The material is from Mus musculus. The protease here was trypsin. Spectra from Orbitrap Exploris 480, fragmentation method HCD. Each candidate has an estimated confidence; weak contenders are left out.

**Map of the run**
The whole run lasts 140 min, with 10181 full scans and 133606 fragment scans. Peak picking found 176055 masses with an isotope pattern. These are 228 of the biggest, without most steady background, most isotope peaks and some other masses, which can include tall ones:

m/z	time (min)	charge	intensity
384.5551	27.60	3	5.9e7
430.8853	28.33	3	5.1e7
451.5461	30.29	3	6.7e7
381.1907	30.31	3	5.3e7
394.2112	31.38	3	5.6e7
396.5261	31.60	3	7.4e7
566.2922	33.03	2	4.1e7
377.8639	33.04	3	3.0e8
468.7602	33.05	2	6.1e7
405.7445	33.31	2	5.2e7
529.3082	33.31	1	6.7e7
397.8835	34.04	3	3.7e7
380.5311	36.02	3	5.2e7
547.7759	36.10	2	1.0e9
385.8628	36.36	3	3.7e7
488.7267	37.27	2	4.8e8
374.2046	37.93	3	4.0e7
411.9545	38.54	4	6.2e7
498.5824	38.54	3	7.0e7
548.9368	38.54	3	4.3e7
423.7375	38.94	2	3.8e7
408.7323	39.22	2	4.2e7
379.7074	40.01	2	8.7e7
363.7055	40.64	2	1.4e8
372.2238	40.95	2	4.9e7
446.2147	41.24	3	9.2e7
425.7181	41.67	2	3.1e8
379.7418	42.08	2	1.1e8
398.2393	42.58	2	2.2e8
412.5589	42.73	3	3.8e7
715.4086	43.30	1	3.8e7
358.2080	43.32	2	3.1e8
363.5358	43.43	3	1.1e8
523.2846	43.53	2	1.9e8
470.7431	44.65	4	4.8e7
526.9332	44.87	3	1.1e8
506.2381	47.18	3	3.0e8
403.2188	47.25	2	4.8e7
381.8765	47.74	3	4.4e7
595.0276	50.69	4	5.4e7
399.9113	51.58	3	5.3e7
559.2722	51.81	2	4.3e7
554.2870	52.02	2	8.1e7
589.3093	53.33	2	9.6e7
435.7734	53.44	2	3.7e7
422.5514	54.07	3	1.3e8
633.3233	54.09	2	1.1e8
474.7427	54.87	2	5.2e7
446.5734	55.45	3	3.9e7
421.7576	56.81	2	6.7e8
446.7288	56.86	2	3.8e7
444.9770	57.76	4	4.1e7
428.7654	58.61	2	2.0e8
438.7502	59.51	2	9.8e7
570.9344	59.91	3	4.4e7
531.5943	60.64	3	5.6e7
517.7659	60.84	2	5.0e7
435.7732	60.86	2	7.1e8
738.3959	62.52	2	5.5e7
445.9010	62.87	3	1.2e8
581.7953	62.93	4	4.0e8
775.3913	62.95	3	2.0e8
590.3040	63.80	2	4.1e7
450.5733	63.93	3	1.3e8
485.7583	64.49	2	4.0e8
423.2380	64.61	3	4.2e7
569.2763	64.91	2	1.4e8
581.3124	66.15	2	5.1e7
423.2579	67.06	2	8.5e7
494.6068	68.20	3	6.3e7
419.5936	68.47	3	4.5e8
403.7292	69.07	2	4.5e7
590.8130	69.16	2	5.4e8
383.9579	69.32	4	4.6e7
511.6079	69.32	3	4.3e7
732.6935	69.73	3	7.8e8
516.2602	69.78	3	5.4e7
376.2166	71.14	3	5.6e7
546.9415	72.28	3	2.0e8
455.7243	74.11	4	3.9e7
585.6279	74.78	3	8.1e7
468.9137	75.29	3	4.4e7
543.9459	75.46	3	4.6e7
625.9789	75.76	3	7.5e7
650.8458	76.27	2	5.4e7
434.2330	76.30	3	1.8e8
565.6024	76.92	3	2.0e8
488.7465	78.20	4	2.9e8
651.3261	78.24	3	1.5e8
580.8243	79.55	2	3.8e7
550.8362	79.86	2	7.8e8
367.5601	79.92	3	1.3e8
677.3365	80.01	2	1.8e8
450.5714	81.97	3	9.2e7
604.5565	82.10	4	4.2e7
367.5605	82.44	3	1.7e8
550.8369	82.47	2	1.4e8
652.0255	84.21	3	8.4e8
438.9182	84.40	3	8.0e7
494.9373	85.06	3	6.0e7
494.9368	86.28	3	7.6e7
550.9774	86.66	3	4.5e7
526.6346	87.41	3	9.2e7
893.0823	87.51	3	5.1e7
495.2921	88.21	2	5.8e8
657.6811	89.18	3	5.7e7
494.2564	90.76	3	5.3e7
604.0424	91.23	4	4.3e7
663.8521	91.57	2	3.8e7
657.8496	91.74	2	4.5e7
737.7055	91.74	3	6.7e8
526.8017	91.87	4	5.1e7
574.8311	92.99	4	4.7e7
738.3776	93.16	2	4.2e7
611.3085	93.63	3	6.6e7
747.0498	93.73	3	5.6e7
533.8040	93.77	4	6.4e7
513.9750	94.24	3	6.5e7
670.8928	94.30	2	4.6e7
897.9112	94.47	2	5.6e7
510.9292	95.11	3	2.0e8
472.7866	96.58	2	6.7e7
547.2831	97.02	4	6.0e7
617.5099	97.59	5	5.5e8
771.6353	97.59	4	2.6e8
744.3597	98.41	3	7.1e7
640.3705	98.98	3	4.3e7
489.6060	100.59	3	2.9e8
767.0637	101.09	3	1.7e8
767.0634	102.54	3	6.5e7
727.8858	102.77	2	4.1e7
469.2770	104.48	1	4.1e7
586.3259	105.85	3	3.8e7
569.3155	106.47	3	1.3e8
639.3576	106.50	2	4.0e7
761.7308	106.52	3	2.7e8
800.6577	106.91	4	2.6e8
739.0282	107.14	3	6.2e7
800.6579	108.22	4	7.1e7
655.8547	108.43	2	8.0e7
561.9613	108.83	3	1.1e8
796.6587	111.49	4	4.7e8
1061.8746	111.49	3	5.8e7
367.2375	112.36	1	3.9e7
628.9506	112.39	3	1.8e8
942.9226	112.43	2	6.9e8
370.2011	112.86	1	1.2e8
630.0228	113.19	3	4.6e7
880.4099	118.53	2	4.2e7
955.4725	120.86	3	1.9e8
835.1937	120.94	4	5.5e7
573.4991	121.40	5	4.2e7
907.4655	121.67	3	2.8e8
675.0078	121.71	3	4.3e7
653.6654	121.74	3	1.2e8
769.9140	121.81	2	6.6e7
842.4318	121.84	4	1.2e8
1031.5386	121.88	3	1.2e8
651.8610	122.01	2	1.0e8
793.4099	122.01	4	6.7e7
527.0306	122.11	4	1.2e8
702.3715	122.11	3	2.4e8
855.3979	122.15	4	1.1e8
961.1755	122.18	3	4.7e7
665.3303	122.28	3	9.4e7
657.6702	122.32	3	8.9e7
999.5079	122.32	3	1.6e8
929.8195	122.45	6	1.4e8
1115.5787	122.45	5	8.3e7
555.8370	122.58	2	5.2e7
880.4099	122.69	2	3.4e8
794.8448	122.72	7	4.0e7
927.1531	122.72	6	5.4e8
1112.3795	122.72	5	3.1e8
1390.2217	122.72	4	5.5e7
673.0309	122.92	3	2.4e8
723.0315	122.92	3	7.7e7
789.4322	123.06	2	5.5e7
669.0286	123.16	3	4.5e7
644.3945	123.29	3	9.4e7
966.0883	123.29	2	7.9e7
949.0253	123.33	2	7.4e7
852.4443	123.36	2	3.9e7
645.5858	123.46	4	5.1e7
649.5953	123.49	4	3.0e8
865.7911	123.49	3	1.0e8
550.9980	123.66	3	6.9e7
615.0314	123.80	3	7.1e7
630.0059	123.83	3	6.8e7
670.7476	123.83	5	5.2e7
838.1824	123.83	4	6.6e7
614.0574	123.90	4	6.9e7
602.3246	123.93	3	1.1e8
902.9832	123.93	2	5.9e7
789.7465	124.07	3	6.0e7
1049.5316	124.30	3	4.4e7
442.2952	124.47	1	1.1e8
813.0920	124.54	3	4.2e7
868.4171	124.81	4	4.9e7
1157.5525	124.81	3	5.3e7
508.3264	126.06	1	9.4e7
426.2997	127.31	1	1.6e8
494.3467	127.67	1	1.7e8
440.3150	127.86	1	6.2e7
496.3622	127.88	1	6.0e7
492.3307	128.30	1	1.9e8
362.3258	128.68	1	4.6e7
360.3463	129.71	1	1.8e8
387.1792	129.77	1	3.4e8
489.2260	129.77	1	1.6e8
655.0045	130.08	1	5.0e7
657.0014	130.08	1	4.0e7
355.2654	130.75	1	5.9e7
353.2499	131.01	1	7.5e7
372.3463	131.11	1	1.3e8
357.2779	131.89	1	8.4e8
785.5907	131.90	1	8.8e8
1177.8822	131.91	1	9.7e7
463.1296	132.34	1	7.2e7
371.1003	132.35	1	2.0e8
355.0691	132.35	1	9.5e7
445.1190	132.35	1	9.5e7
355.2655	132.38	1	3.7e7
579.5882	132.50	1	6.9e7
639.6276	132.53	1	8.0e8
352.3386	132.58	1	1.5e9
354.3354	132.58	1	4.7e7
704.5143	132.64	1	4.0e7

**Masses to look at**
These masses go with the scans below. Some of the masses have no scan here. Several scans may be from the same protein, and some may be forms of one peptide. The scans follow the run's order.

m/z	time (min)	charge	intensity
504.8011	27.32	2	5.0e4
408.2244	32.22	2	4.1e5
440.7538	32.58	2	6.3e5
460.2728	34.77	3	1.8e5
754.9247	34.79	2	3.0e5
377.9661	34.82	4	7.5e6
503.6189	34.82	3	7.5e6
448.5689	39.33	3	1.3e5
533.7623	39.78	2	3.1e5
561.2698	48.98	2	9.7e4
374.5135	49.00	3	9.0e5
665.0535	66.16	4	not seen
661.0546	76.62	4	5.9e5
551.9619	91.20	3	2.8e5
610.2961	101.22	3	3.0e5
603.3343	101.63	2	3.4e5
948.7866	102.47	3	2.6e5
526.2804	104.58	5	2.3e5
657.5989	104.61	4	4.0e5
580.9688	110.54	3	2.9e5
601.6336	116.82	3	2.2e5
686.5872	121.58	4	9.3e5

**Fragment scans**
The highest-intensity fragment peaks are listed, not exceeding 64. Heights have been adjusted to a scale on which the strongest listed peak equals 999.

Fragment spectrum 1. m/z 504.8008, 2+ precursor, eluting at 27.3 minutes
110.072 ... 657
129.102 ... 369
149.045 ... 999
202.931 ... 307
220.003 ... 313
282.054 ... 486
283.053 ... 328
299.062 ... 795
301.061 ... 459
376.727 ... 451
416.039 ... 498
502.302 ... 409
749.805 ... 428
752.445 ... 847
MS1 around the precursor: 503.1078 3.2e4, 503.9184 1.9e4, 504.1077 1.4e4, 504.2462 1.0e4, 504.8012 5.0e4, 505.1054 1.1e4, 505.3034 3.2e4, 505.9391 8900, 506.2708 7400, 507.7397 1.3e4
Hits:
* KQHLVEVR (prob. 0.90)
Annotated peaks: 752.445 = y6; 110.072 = imm H; 376.727 = y6++; 502.302 = y4

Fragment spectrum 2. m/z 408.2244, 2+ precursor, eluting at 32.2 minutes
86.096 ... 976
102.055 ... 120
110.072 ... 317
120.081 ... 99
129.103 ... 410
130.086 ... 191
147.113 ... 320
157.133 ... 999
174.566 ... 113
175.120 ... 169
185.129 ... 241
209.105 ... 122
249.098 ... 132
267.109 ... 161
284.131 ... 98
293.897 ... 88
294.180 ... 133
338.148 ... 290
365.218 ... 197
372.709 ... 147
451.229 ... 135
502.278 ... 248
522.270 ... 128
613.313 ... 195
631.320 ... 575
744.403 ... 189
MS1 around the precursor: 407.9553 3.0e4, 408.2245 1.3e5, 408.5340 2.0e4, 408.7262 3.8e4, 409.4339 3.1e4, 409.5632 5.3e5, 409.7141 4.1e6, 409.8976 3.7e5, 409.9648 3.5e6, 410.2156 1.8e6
Hits:
* ALEHAFK (prob. 0.99)
Annotated peaks: 157.133 = a2; 86.096 = imm L/I; 631.320 = y5; 129.103 = y1-H2O; 147.113 = y1; 110.072 = imm H; 338.148 = int(EHA); 502.278 = y4; 185.129 = b2; 365.218 = y3; 613.313 = y5-H2O; 130.086 = y1-NH3; 744.403 = y6; 267.109 = int(EH); 372.709 = y6++; 451.229 = b4; 294.180 = y2; 249.098 = int(EH-H2O); 522.270 = b5; 209.105 = int(HA); 102.055 = imm E; 120.081 = imm F

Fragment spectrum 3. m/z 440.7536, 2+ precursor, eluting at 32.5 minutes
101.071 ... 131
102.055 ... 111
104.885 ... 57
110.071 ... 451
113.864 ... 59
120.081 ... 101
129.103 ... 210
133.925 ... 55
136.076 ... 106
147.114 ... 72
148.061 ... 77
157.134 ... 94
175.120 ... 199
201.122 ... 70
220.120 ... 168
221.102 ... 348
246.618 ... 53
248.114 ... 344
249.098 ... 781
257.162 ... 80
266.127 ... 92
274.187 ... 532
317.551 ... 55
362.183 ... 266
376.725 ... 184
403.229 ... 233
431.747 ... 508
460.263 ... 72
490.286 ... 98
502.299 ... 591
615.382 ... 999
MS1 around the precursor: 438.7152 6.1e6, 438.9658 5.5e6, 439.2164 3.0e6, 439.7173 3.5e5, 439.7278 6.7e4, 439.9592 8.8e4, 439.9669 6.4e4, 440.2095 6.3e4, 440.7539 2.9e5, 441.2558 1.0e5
Hits:
* QHLVEVR (prob. 0.99)
Annotated peaks: 615.382 = y5; 249.098 = b2-NH3; 502.299 = y4; 274.187 = y2; 431.747 = precursor-H2O++; 110.071 = imm H; 248.114 = b2-H2O; 362.183 = b3-NH3; 403.229 = y3; 175.120 = y1; 376.725 = y6++; 101.071 = a1; 102.055 = imm E; 266.127 = b2; 257.162 = y2-NH3; 460.263 = b4-H2O

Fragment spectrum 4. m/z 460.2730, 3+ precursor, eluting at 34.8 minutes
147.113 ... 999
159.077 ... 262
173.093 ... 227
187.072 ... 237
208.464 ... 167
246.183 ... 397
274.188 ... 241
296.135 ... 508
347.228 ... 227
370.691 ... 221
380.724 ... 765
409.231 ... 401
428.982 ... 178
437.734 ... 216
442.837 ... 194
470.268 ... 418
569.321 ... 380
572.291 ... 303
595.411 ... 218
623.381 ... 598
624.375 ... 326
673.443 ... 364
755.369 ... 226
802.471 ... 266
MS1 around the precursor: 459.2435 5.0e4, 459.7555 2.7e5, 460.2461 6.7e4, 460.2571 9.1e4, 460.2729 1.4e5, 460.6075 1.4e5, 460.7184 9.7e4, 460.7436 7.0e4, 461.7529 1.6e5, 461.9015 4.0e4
Hits:
* LKPTHEGVVATVK (prob. 0.99)
Annotated peaks: 147.113 = y1; 470.268 = y9++; 246.183 = y2; 569.321 = y11++; 802.471 = y8; 347.228 = y3

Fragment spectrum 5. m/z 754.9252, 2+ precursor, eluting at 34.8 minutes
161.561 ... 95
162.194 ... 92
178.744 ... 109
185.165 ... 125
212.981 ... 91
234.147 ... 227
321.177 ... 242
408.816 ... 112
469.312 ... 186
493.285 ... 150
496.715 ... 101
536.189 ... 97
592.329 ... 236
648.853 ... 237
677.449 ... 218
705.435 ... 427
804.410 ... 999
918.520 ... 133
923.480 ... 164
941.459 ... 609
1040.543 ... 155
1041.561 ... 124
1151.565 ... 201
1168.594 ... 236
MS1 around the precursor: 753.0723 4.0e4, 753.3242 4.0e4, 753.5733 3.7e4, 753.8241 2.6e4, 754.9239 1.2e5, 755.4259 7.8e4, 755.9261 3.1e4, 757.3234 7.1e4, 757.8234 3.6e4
Hits:
* VLKQVHPDTGISSK (prob. 0.99)
Annotated peaks: 804.410 = y8; 941.459 = y9; 705.435 = b6; 321.177 = y3; 648.853 = y12++; 592.329 = y6; 1168.594 = y11; 234.147 = y2; 677.449 = a6; 1151.565 = y11-NH3; 469.312 = b4; 1040.543 = y10; 493.285 = int(KQVH); 185.165 = a2

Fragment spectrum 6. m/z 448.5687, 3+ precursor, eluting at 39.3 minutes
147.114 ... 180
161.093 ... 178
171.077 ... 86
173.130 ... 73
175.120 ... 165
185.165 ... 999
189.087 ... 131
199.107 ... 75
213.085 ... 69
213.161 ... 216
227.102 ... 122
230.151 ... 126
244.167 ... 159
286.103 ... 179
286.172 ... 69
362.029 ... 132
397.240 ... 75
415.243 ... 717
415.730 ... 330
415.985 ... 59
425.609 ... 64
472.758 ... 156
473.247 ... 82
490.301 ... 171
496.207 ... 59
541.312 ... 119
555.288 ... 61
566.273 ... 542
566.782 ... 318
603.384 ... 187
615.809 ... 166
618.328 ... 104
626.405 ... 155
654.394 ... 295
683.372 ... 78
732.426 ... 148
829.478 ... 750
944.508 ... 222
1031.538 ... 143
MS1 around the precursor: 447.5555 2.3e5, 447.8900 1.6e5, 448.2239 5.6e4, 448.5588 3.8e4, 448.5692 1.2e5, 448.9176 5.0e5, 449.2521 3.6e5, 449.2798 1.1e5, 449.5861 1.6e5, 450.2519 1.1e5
Hits:
* IVGEDSPSRLDR (prob. 0.90)
Annotated peaks: 185.165 = a2; 566.273 = y10++; 415.730 = y7++; 213.161 = b2; 615.809 = y11++; 175.120 = y1; 473.247 = y8++
Looks chimeric with: LVTSDPEINTKK (3+, m/z 448.92): 147.114 = y1; 490.301 = y4; 603.384 = y5; 732.426 = y6; 829.478 = y7; 944.508 = y8; 1031.538 = y9

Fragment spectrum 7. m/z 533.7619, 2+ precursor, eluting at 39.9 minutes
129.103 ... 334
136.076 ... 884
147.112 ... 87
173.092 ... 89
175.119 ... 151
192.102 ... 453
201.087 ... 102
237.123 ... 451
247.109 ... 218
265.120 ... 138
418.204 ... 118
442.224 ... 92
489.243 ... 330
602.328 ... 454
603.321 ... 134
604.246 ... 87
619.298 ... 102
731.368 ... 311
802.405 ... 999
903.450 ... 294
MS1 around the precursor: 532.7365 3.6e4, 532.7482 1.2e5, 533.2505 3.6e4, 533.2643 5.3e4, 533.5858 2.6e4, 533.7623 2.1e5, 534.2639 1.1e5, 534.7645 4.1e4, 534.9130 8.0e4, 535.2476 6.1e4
Hits:
* YTAEIAENR (prob. 0.99)
Annotated peaks: 802.405 = y7; 136.076 = imm Y; 602.328 = y5; 237.123 = a2; 489.243 = y4; 731.368 = y6; 903.450 = y8; 247.109 = b2-H2O; 175.119 = y1; 265.120 = b2; 418.204 = y3; 201.087 = int(AE); 173.092 = int(TA)

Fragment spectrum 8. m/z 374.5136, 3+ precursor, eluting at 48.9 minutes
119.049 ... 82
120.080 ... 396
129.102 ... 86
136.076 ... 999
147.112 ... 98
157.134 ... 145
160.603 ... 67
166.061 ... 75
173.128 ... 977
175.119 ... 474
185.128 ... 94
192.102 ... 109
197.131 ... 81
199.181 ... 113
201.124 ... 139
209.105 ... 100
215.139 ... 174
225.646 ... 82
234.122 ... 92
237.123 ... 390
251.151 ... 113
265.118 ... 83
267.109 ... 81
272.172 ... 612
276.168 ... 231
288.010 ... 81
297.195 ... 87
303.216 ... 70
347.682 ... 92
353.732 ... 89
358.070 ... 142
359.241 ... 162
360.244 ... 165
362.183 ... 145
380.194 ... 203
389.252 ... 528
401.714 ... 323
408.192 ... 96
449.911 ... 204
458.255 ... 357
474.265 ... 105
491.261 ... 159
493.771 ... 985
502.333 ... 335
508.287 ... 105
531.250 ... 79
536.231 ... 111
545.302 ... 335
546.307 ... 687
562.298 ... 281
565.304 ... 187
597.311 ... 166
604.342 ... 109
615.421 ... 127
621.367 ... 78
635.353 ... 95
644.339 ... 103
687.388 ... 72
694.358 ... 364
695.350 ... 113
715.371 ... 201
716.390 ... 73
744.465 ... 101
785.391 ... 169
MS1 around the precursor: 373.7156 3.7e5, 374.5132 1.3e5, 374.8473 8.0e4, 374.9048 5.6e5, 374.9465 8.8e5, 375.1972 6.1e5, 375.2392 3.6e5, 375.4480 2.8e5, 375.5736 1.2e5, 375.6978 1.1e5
Hits:
* YTYEDFKR (prob. 0.99)
Annotated peaks: 136.076 = imm Y; 175.119 = y1; 120.080 = imm F; 237.123 = a2; 694.358 = y5; 565.304 = y4; 347.682 = y5++; 265.118 = b2; 225.646 = y3++; 303.216 = y2
Looks chimeric with: KLHELIITR (3+, m/z 374.90): 276.168 = y2; 389.252 = y3; 508.287 = b4; 615.421 = y5; 744.465 = y6

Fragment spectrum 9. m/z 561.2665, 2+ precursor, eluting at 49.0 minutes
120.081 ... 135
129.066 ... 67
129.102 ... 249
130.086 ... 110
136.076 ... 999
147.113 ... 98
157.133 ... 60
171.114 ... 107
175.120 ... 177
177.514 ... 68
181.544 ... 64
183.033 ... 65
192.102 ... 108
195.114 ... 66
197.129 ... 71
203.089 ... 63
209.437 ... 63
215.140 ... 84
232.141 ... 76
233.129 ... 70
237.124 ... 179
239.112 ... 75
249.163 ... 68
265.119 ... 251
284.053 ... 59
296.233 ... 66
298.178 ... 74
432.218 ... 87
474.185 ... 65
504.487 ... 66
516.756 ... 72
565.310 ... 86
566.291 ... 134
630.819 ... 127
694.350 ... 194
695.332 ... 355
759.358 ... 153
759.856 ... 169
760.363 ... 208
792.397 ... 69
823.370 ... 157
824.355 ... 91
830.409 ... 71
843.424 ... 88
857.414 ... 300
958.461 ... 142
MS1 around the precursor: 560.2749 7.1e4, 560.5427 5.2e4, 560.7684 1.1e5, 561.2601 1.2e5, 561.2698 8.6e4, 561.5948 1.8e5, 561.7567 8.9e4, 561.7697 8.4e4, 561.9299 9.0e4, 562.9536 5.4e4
The same neutral mass as scan 8, at another charge and at about the same time. Recurring here: that scan's b2, y1, y4 and y5.
Hits:
* YTYEDFKR (prob. 0.99)
Annotated peaks: 136.076 = imm Y; 857.414 = y6; 265.119 = b2; 694.350 = y5; 237.124 = a2; 175.120 = y1; 958.461 = y7; 120.081 = imm F; 565.310 = y4

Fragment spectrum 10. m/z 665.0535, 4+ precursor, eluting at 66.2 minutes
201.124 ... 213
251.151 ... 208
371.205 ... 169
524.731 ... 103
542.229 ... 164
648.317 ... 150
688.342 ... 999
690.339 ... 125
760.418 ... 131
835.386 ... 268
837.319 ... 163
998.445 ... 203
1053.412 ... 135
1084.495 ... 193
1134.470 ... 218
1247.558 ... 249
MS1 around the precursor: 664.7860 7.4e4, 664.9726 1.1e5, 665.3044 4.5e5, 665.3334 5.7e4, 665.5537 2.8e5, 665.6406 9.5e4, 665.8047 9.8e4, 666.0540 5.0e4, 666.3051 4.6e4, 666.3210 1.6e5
Hits:
* LSVQTHSTDDYINANYM[+15.9949]PGYHSK (prob. 0.90)
Annotated peaks: 688.342 = y6; 835.386 = y7; 1247.558 = b11; 201.124 = b2; 998.445 = y8; 1084.495 = b10; 371.205 = y3

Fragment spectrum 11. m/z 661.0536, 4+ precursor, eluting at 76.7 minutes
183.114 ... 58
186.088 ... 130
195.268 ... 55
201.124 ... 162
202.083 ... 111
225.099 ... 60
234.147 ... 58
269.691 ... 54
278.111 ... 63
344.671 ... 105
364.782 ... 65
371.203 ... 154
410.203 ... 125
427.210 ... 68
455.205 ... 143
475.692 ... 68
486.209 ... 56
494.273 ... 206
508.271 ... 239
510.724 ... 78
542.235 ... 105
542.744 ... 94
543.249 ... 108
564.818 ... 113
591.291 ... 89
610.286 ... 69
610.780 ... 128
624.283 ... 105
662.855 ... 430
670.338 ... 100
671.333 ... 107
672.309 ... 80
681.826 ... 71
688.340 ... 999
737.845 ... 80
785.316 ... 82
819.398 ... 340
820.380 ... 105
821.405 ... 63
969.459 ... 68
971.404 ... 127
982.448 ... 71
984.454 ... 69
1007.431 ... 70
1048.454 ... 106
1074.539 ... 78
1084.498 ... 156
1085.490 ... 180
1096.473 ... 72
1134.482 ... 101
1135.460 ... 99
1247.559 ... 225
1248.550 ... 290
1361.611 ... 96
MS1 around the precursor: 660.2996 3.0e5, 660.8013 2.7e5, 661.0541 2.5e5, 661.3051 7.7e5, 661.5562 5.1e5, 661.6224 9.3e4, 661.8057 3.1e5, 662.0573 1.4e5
Against scan 10, the neutral mass is about 16.00 Da lighter. The peaks in common include scan 10's b2, b10, b11, y3 and y6. Shifted by that mass: that scan's y7 to 819.398, y8 to 982.448.
Hits:
* LSVQTHSTDDYINANYMPGYHSK (prob. 0.99)
Annotated peaks: 688.340 = y6; 819.398 = y7; 1247.559 = b11; 201.124 = b2; 1084.498 = b10; 371.203 = y3; 455.205 = int(PGYH); 186.088 = int(NA); 543.249 = b10++ isotope; 1048.454 = y18-NH3++; 344.671 = y6++; 624.283 = b11++; 542.235 = int(PGYHS); 670.338 = y6-H2O; 542.744 = b10++; 591.291 = y5; 672.309 = b12-NH3++; 737.845 = b13++; 1096.473 = y9; 982.448 = y8; 969.459 = b9; 225.099 = int(HS); 234.147 = y2; 183.114 = b2-H2O

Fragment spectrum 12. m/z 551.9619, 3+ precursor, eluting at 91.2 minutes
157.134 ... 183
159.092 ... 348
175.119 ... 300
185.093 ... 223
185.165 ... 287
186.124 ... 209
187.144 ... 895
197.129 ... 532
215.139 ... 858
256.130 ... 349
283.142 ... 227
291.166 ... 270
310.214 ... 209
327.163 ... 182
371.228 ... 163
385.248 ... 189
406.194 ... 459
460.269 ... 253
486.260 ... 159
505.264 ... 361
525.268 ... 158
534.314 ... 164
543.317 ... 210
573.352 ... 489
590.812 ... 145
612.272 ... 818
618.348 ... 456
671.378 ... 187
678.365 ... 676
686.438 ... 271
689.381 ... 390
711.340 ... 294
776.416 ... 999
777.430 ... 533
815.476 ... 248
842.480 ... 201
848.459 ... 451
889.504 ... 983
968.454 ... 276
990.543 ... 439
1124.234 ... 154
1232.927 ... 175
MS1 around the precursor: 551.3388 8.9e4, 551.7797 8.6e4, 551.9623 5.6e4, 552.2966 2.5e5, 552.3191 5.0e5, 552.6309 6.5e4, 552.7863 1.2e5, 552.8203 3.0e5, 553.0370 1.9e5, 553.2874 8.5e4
Hits:
* RNPEDVQEIIVWR (prob. 0.99)
Annotated peaks: 612.272 = b5; 573.352 = y4; 159.092 = imm W; 175.119 = y1; 711.340 = b6; 968.454 = b8; 686.438 = y5; 460.269 = y3; 815.476 = y6

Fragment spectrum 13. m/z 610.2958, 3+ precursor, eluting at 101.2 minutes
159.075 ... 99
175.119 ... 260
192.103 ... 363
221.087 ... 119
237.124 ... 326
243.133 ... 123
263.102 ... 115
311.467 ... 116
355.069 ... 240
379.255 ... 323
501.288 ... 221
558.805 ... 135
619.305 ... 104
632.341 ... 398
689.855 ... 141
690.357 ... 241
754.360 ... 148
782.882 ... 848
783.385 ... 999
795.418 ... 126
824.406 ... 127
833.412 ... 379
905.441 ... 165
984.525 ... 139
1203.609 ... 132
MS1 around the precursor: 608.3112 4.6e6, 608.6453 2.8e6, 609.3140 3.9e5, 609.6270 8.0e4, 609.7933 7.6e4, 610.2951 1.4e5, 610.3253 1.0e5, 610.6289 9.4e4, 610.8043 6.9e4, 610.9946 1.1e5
Hits:
* YTGEDFDEDLRTVLR (prob. 0.99)
Annotated peaks: 783.385 = y13++ isotope; 782.882 = y13++; 632.341 = y10++; 833.412 = y14++; 237.124 = a2; 379.255 = y6++; 175.119 = y1; 501.288 = y8++; 754.360 = y12++; 689.855 = y11++; 558.805 = y9++; 824.406 = y14-H2O++; 263.102 = int(DF); 159.075 = int(TG)

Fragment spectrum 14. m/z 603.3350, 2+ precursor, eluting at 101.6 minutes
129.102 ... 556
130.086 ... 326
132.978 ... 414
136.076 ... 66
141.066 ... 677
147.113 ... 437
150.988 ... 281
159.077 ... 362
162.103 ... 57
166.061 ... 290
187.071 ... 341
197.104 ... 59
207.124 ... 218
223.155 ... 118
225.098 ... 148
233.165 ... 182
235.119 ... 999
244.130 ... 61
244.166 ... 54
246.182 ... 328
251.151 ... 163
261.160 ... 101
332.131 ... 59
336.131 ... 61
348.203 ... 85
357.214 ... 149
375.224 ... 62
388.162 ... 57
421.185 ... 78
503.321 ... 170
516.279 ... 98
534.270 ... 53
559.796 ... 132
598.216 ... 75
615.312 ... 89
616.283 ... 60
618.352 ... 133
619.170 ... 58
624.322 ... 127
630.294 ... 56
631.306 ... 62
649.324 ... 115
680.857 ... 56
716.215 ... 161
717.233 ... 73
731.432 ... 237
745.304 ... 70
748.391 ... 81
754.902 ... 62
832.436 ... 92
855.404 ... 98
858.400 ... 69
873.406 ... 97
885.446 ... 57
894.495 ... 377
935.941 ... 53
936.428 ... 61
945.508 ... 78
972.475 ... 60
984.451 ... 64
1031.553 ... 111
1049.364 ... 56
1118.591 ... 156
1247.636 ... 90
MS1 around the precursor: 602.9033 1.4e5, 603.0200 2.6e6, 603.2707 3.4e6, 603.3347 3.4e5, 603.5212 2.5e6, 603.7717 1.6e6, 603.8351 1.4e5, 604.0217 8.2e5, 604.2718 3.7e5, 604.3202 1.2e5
Hits:
* LFLTMEINPK (prob. 0.55)
Annotated peaks: 129.102 = y1-H2O; 147.113 = y1; 130.086 = y1-NH3; 233.165 = a2; 261.160 = b2; 945.508 = y8; 244.166 = y2

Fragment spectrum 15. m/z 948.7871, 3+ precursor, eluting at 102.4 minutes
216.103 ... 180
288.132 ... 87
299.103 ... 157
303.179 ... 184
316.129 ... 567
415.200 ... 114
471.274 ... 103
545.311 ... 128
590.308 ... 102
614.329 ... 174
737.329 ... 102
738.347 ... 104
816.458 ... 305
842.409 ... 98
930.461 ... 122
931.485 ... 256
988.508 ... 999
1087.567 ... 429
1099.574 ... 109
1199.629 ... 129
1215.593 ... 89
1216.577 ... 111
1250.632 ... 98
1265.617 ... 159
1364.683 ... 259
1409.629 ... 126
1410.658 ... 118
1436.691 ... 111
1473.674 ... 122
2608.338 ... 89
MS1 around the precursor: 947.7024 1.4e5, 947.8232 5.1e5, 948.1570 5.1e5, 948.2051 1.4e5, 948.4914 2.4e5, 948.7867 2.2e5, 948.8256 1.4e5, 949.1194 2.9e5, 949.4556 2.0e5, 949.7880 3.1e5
Hits:
* WEVISDEHGIDQAGGYVGDSALQLER (prob. 0.90)
Annotated peaks: 988.508 = y9; 316.129 = b2; 1087.567 = y10; 816.458 = y7; 1364.683 = y13; 931.485 = y8; 545.311 = y4; 1409.629 = b12; 415.200 = b3; 1250.632 = y11; 1215.593 = y23++; 288.132 = a2

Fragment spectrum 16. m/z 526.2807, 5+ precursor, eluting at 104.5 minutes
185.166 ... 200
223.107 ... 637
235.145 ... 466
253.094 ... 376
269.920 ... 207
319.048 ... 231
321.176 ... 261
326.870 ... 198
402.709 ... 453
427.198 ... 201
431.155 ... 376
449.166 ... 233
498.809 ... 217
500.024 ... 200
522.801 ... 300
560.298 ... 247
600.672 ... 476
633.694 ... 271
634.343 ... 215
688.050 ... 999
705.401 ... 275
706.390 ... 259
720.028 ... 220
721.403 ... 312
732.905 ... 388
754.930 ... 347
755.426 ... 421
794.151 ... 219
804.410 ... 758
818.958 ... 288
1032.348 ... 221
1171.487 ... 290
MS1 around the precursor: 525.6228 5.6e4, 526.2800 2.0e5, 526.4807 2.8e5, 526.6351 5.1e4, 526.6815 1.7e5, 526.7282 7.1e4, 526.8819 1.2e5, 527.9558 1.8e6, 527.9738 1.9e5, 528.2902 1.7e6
Hits:
* ESYSVYVYKVLKQVHPDTGISSK (prob. 0.90)
Annotated peaks: 688.050 = y18+++; 804.410 = y8; 600.672 = y16+++; 402.709 = y8++; 755.426 = y14++ isotope; 754.930 = y14++; 633.694 = y17+++; 321.176 = y3; 449.166 = b4-H2O

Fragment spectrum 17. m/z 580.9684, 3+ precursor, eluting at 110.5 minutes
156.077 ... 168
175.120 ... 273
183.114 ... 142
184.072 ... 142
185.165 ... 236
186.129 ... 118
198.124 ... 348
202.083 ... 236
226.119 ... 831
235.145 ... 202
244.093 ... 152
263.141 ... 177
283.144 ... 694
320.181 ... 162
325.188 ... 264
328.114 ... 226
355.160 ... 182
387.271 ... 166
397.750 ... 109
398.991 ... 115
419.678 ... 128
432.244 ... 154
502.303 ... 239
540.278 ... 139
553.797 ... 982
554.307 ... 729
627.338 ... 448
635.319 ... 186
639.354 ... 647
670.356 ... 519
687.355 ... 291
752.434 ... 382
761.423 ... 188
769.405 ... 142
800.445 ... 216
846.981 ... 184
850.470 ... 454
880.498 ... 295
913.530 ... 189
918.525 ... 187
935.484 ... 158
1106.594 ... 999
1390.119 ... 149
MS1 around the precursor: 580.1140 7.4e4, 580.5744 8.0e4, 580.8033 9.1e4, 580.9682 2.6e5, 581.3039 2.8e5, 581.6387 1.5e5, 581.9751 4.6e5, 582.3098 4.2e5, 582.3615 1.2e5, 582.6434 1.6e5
Hits:
* PQVYFPEQIHDVIR (prob. 0.90)
Annotated peaks: 1106.594 = y9; 553.797 = y9++; 226.119 = b2; 639.354 = y5; 627.338 = y10++; 752.434 = y6; 198.124 = a2; 880.498 = y7; 175.120 = y1; 325.188 = b3; 502.303 = y4; 235.145 = int(VY-CO); 635.319 = b5; 355.160 = int(PEQ); 263.141 = int(VY); 387.271 = y3; 320.181 = y5++; 432.244 = y7-NH3++

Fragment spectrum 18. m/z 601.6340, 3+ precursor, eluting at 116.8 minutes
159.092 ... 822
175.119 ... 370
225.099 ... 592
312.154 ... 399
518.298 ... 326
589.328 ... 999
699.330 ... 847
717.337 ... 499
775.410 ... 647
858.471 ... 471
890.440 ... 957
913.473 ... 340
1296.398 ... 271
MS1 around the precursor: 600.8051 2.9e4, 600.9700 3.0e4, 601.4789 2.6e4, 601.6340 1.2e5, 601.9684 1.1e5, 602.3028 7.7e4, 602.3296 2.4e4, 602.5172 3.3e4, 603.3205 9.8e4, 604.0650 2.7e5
Hits:
* SHPFFTPVDWAELTR (prob. 0.99)
Annotated peaks: 589.328 = y5; 890.440 = y7; 699.330 = b6-H2O; 159.092 = imm W; 775.410 = y6; 225.099 = b2; 717.337 = b6; 312.154 = int(PVD); 175.119 = y1; 518.298 = y4

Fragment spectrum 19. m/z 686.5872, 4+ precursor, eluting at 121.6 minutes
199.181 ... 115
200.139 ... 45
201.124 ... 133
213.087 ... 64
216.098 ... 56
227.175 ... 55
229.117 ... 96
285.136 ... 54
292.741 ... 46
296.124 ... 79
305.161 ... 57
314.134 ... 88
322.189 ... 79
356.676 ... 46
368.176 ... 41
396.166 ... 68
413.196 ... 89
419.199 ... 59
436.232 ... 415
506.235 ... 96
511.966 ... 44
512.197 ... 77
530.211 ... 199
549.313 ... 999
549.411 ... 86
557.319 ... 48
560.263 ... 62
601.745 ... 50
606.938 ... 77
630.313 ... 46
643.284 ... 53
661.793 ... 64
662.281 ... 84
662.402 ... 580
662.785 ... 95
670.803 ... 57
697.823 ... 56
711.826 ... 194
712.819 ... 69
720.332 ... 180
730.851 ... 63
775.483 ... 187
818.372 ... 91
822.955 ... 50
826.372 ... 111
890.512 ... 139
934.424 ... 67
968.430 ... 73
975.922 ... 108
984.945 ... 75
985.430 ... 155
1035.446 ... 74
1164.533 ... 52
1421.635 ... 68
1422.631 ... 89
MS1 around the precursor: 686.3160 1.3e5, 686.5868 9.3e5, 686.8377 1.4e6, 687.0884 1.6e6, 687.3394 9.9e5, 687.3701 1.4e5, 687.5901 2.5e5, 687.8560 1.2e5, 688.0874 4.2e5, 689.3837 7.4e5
Hits:
* QFHFTSWPDHGVPDTTDLLINFR (prob. 0.99)
Annotated peaks: 549.313 = y4; 662.402 = y5; 436.232 = y3; 530.211 = int(PDTTD); 711.826 = b12-NH3++; 775.483 = y6; 720.332 = b12++; 890.512 = y7; 199.181 = int(LL-CO); 826.372 = b14++; 975.922 = b17-H2O++; 506.235 = int(PDHGV); 662.785 = b11-NH3++ isotope; 1422.631 = b12-NH3; 413.196 = b3; 314.134 = int(PDT); 662.281 = b11-NH3++; 322.189 = y2; 296.124 = int(PDT-H2O); 984.945 = b17++; 396.166 = b3-NH3; 1421.635 = b12-H2O; 934.424 = b7; 213.087 = int(PD); 661.793 = b11-H2O++; 560.263 = b4; 670.803 = b11++; 305.161 = y2-NH3; 227.175 = int(LL); 285.136 = int(FH)

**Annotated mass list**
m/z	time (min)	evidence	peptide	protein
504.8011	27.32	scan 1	KQHLVEVR	Dync1h1
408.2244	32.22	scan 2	ALEHAFK	Dync1h1
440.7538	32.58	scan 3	QHLVEVR	Dync1h1
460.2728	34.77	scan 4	LKPTHEGVVATVK	Ncor2
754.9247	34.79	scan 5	VLKQVHPDTGISSK	H2bc4 (or a close relative)
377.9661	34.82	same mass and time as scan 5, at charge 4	VLKQVHPDTGISSK	H2bc4 (or a close relative)
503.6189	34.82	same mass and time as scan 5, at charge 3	VLKQVHPDTGISSK	H2bc4 (or a close relative)
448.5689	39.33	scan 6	IVGEDSPSRLDR	Ncor2
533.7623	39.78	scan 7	YTAEIAENR	Ptprj
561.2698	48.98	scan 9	YTYEDFKR	Ptprj
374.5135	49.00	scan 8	YTYEDFKR	Ptprj
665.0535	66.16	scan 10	LSVQTHSTDDYINANYM[+15.9949]PGYHSK	Ptprj
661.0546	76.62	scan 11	LSVQTHSTDDYINANYMPGYHSK	Ptprj
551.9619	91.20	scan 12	RNPEDVQEIIVWR	Rps6kc1
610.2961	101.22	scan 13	YTGEDFDEDLRTVLR	Dync1h1
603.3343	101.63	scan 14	LFLTMEINPK (uncertain)	Dync1h1, if the peptide is right
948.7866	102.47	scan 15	WEVISDEHGIDQAGGYVGDSALQLER	Tubb6
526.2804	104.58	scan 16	ESYSVYVYKVLKQVHPDTGISSK	H2bc4 (or a close relative)
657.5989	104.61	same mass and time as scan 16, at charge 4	ESYSVYVYKVLKQVHPDTGISSK	H2bc4 (or a close relative)
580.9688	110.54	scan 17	PQVYFPEQIHDVIR	Nceh1
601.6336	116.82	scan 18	SHPFFTPVDWAELTR	Rps6kc1
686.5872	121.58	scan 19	QFHFTSWPDHGVPDTTDLLINFR	Ptprj

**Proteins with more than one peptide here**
- Scans 1, 2, 3 and 13: 4 peptides of Cytoplasmic dynein 1 heavy chain 1 (Dync1h1, Q9JHU4). These scans cover residues 2434-2440, 2965-2979 and 3299-3306 of its 4644 residues. Scan 14 may belong here too.
- Scans 4 and 6: 2 peptides of Nuclear receptor corepressor 2 (Ncor2, Q9WU42). These scans cover residues 1215-1226 and 1377-1389 of its 2472 residues.
- Scans 5 and 16: 2 peptides of Histone H2B type 1-C/E/G (H2bc4, Q6ZWY9). These scans cover residues 36-58 of its 126 residues. Each could also come from a close relative.
- Scans 7, 8, 9, 10, 11 and 19: 4 peptides of Receptor-type tyrosine-protein phosphatase eta (Ptprj, Q64455). These scans cover residues 770-777, 959-967, 985-1007 and 1098-1120 of its 1238 residues.
- Scans 12 and 18: 2 peptides of Ribosomal protein S6 kinase delta-1 (Rps6kc1, Q8BLK9). These scans cover residues 40-52 and 1042-1056 of its 1056 residues.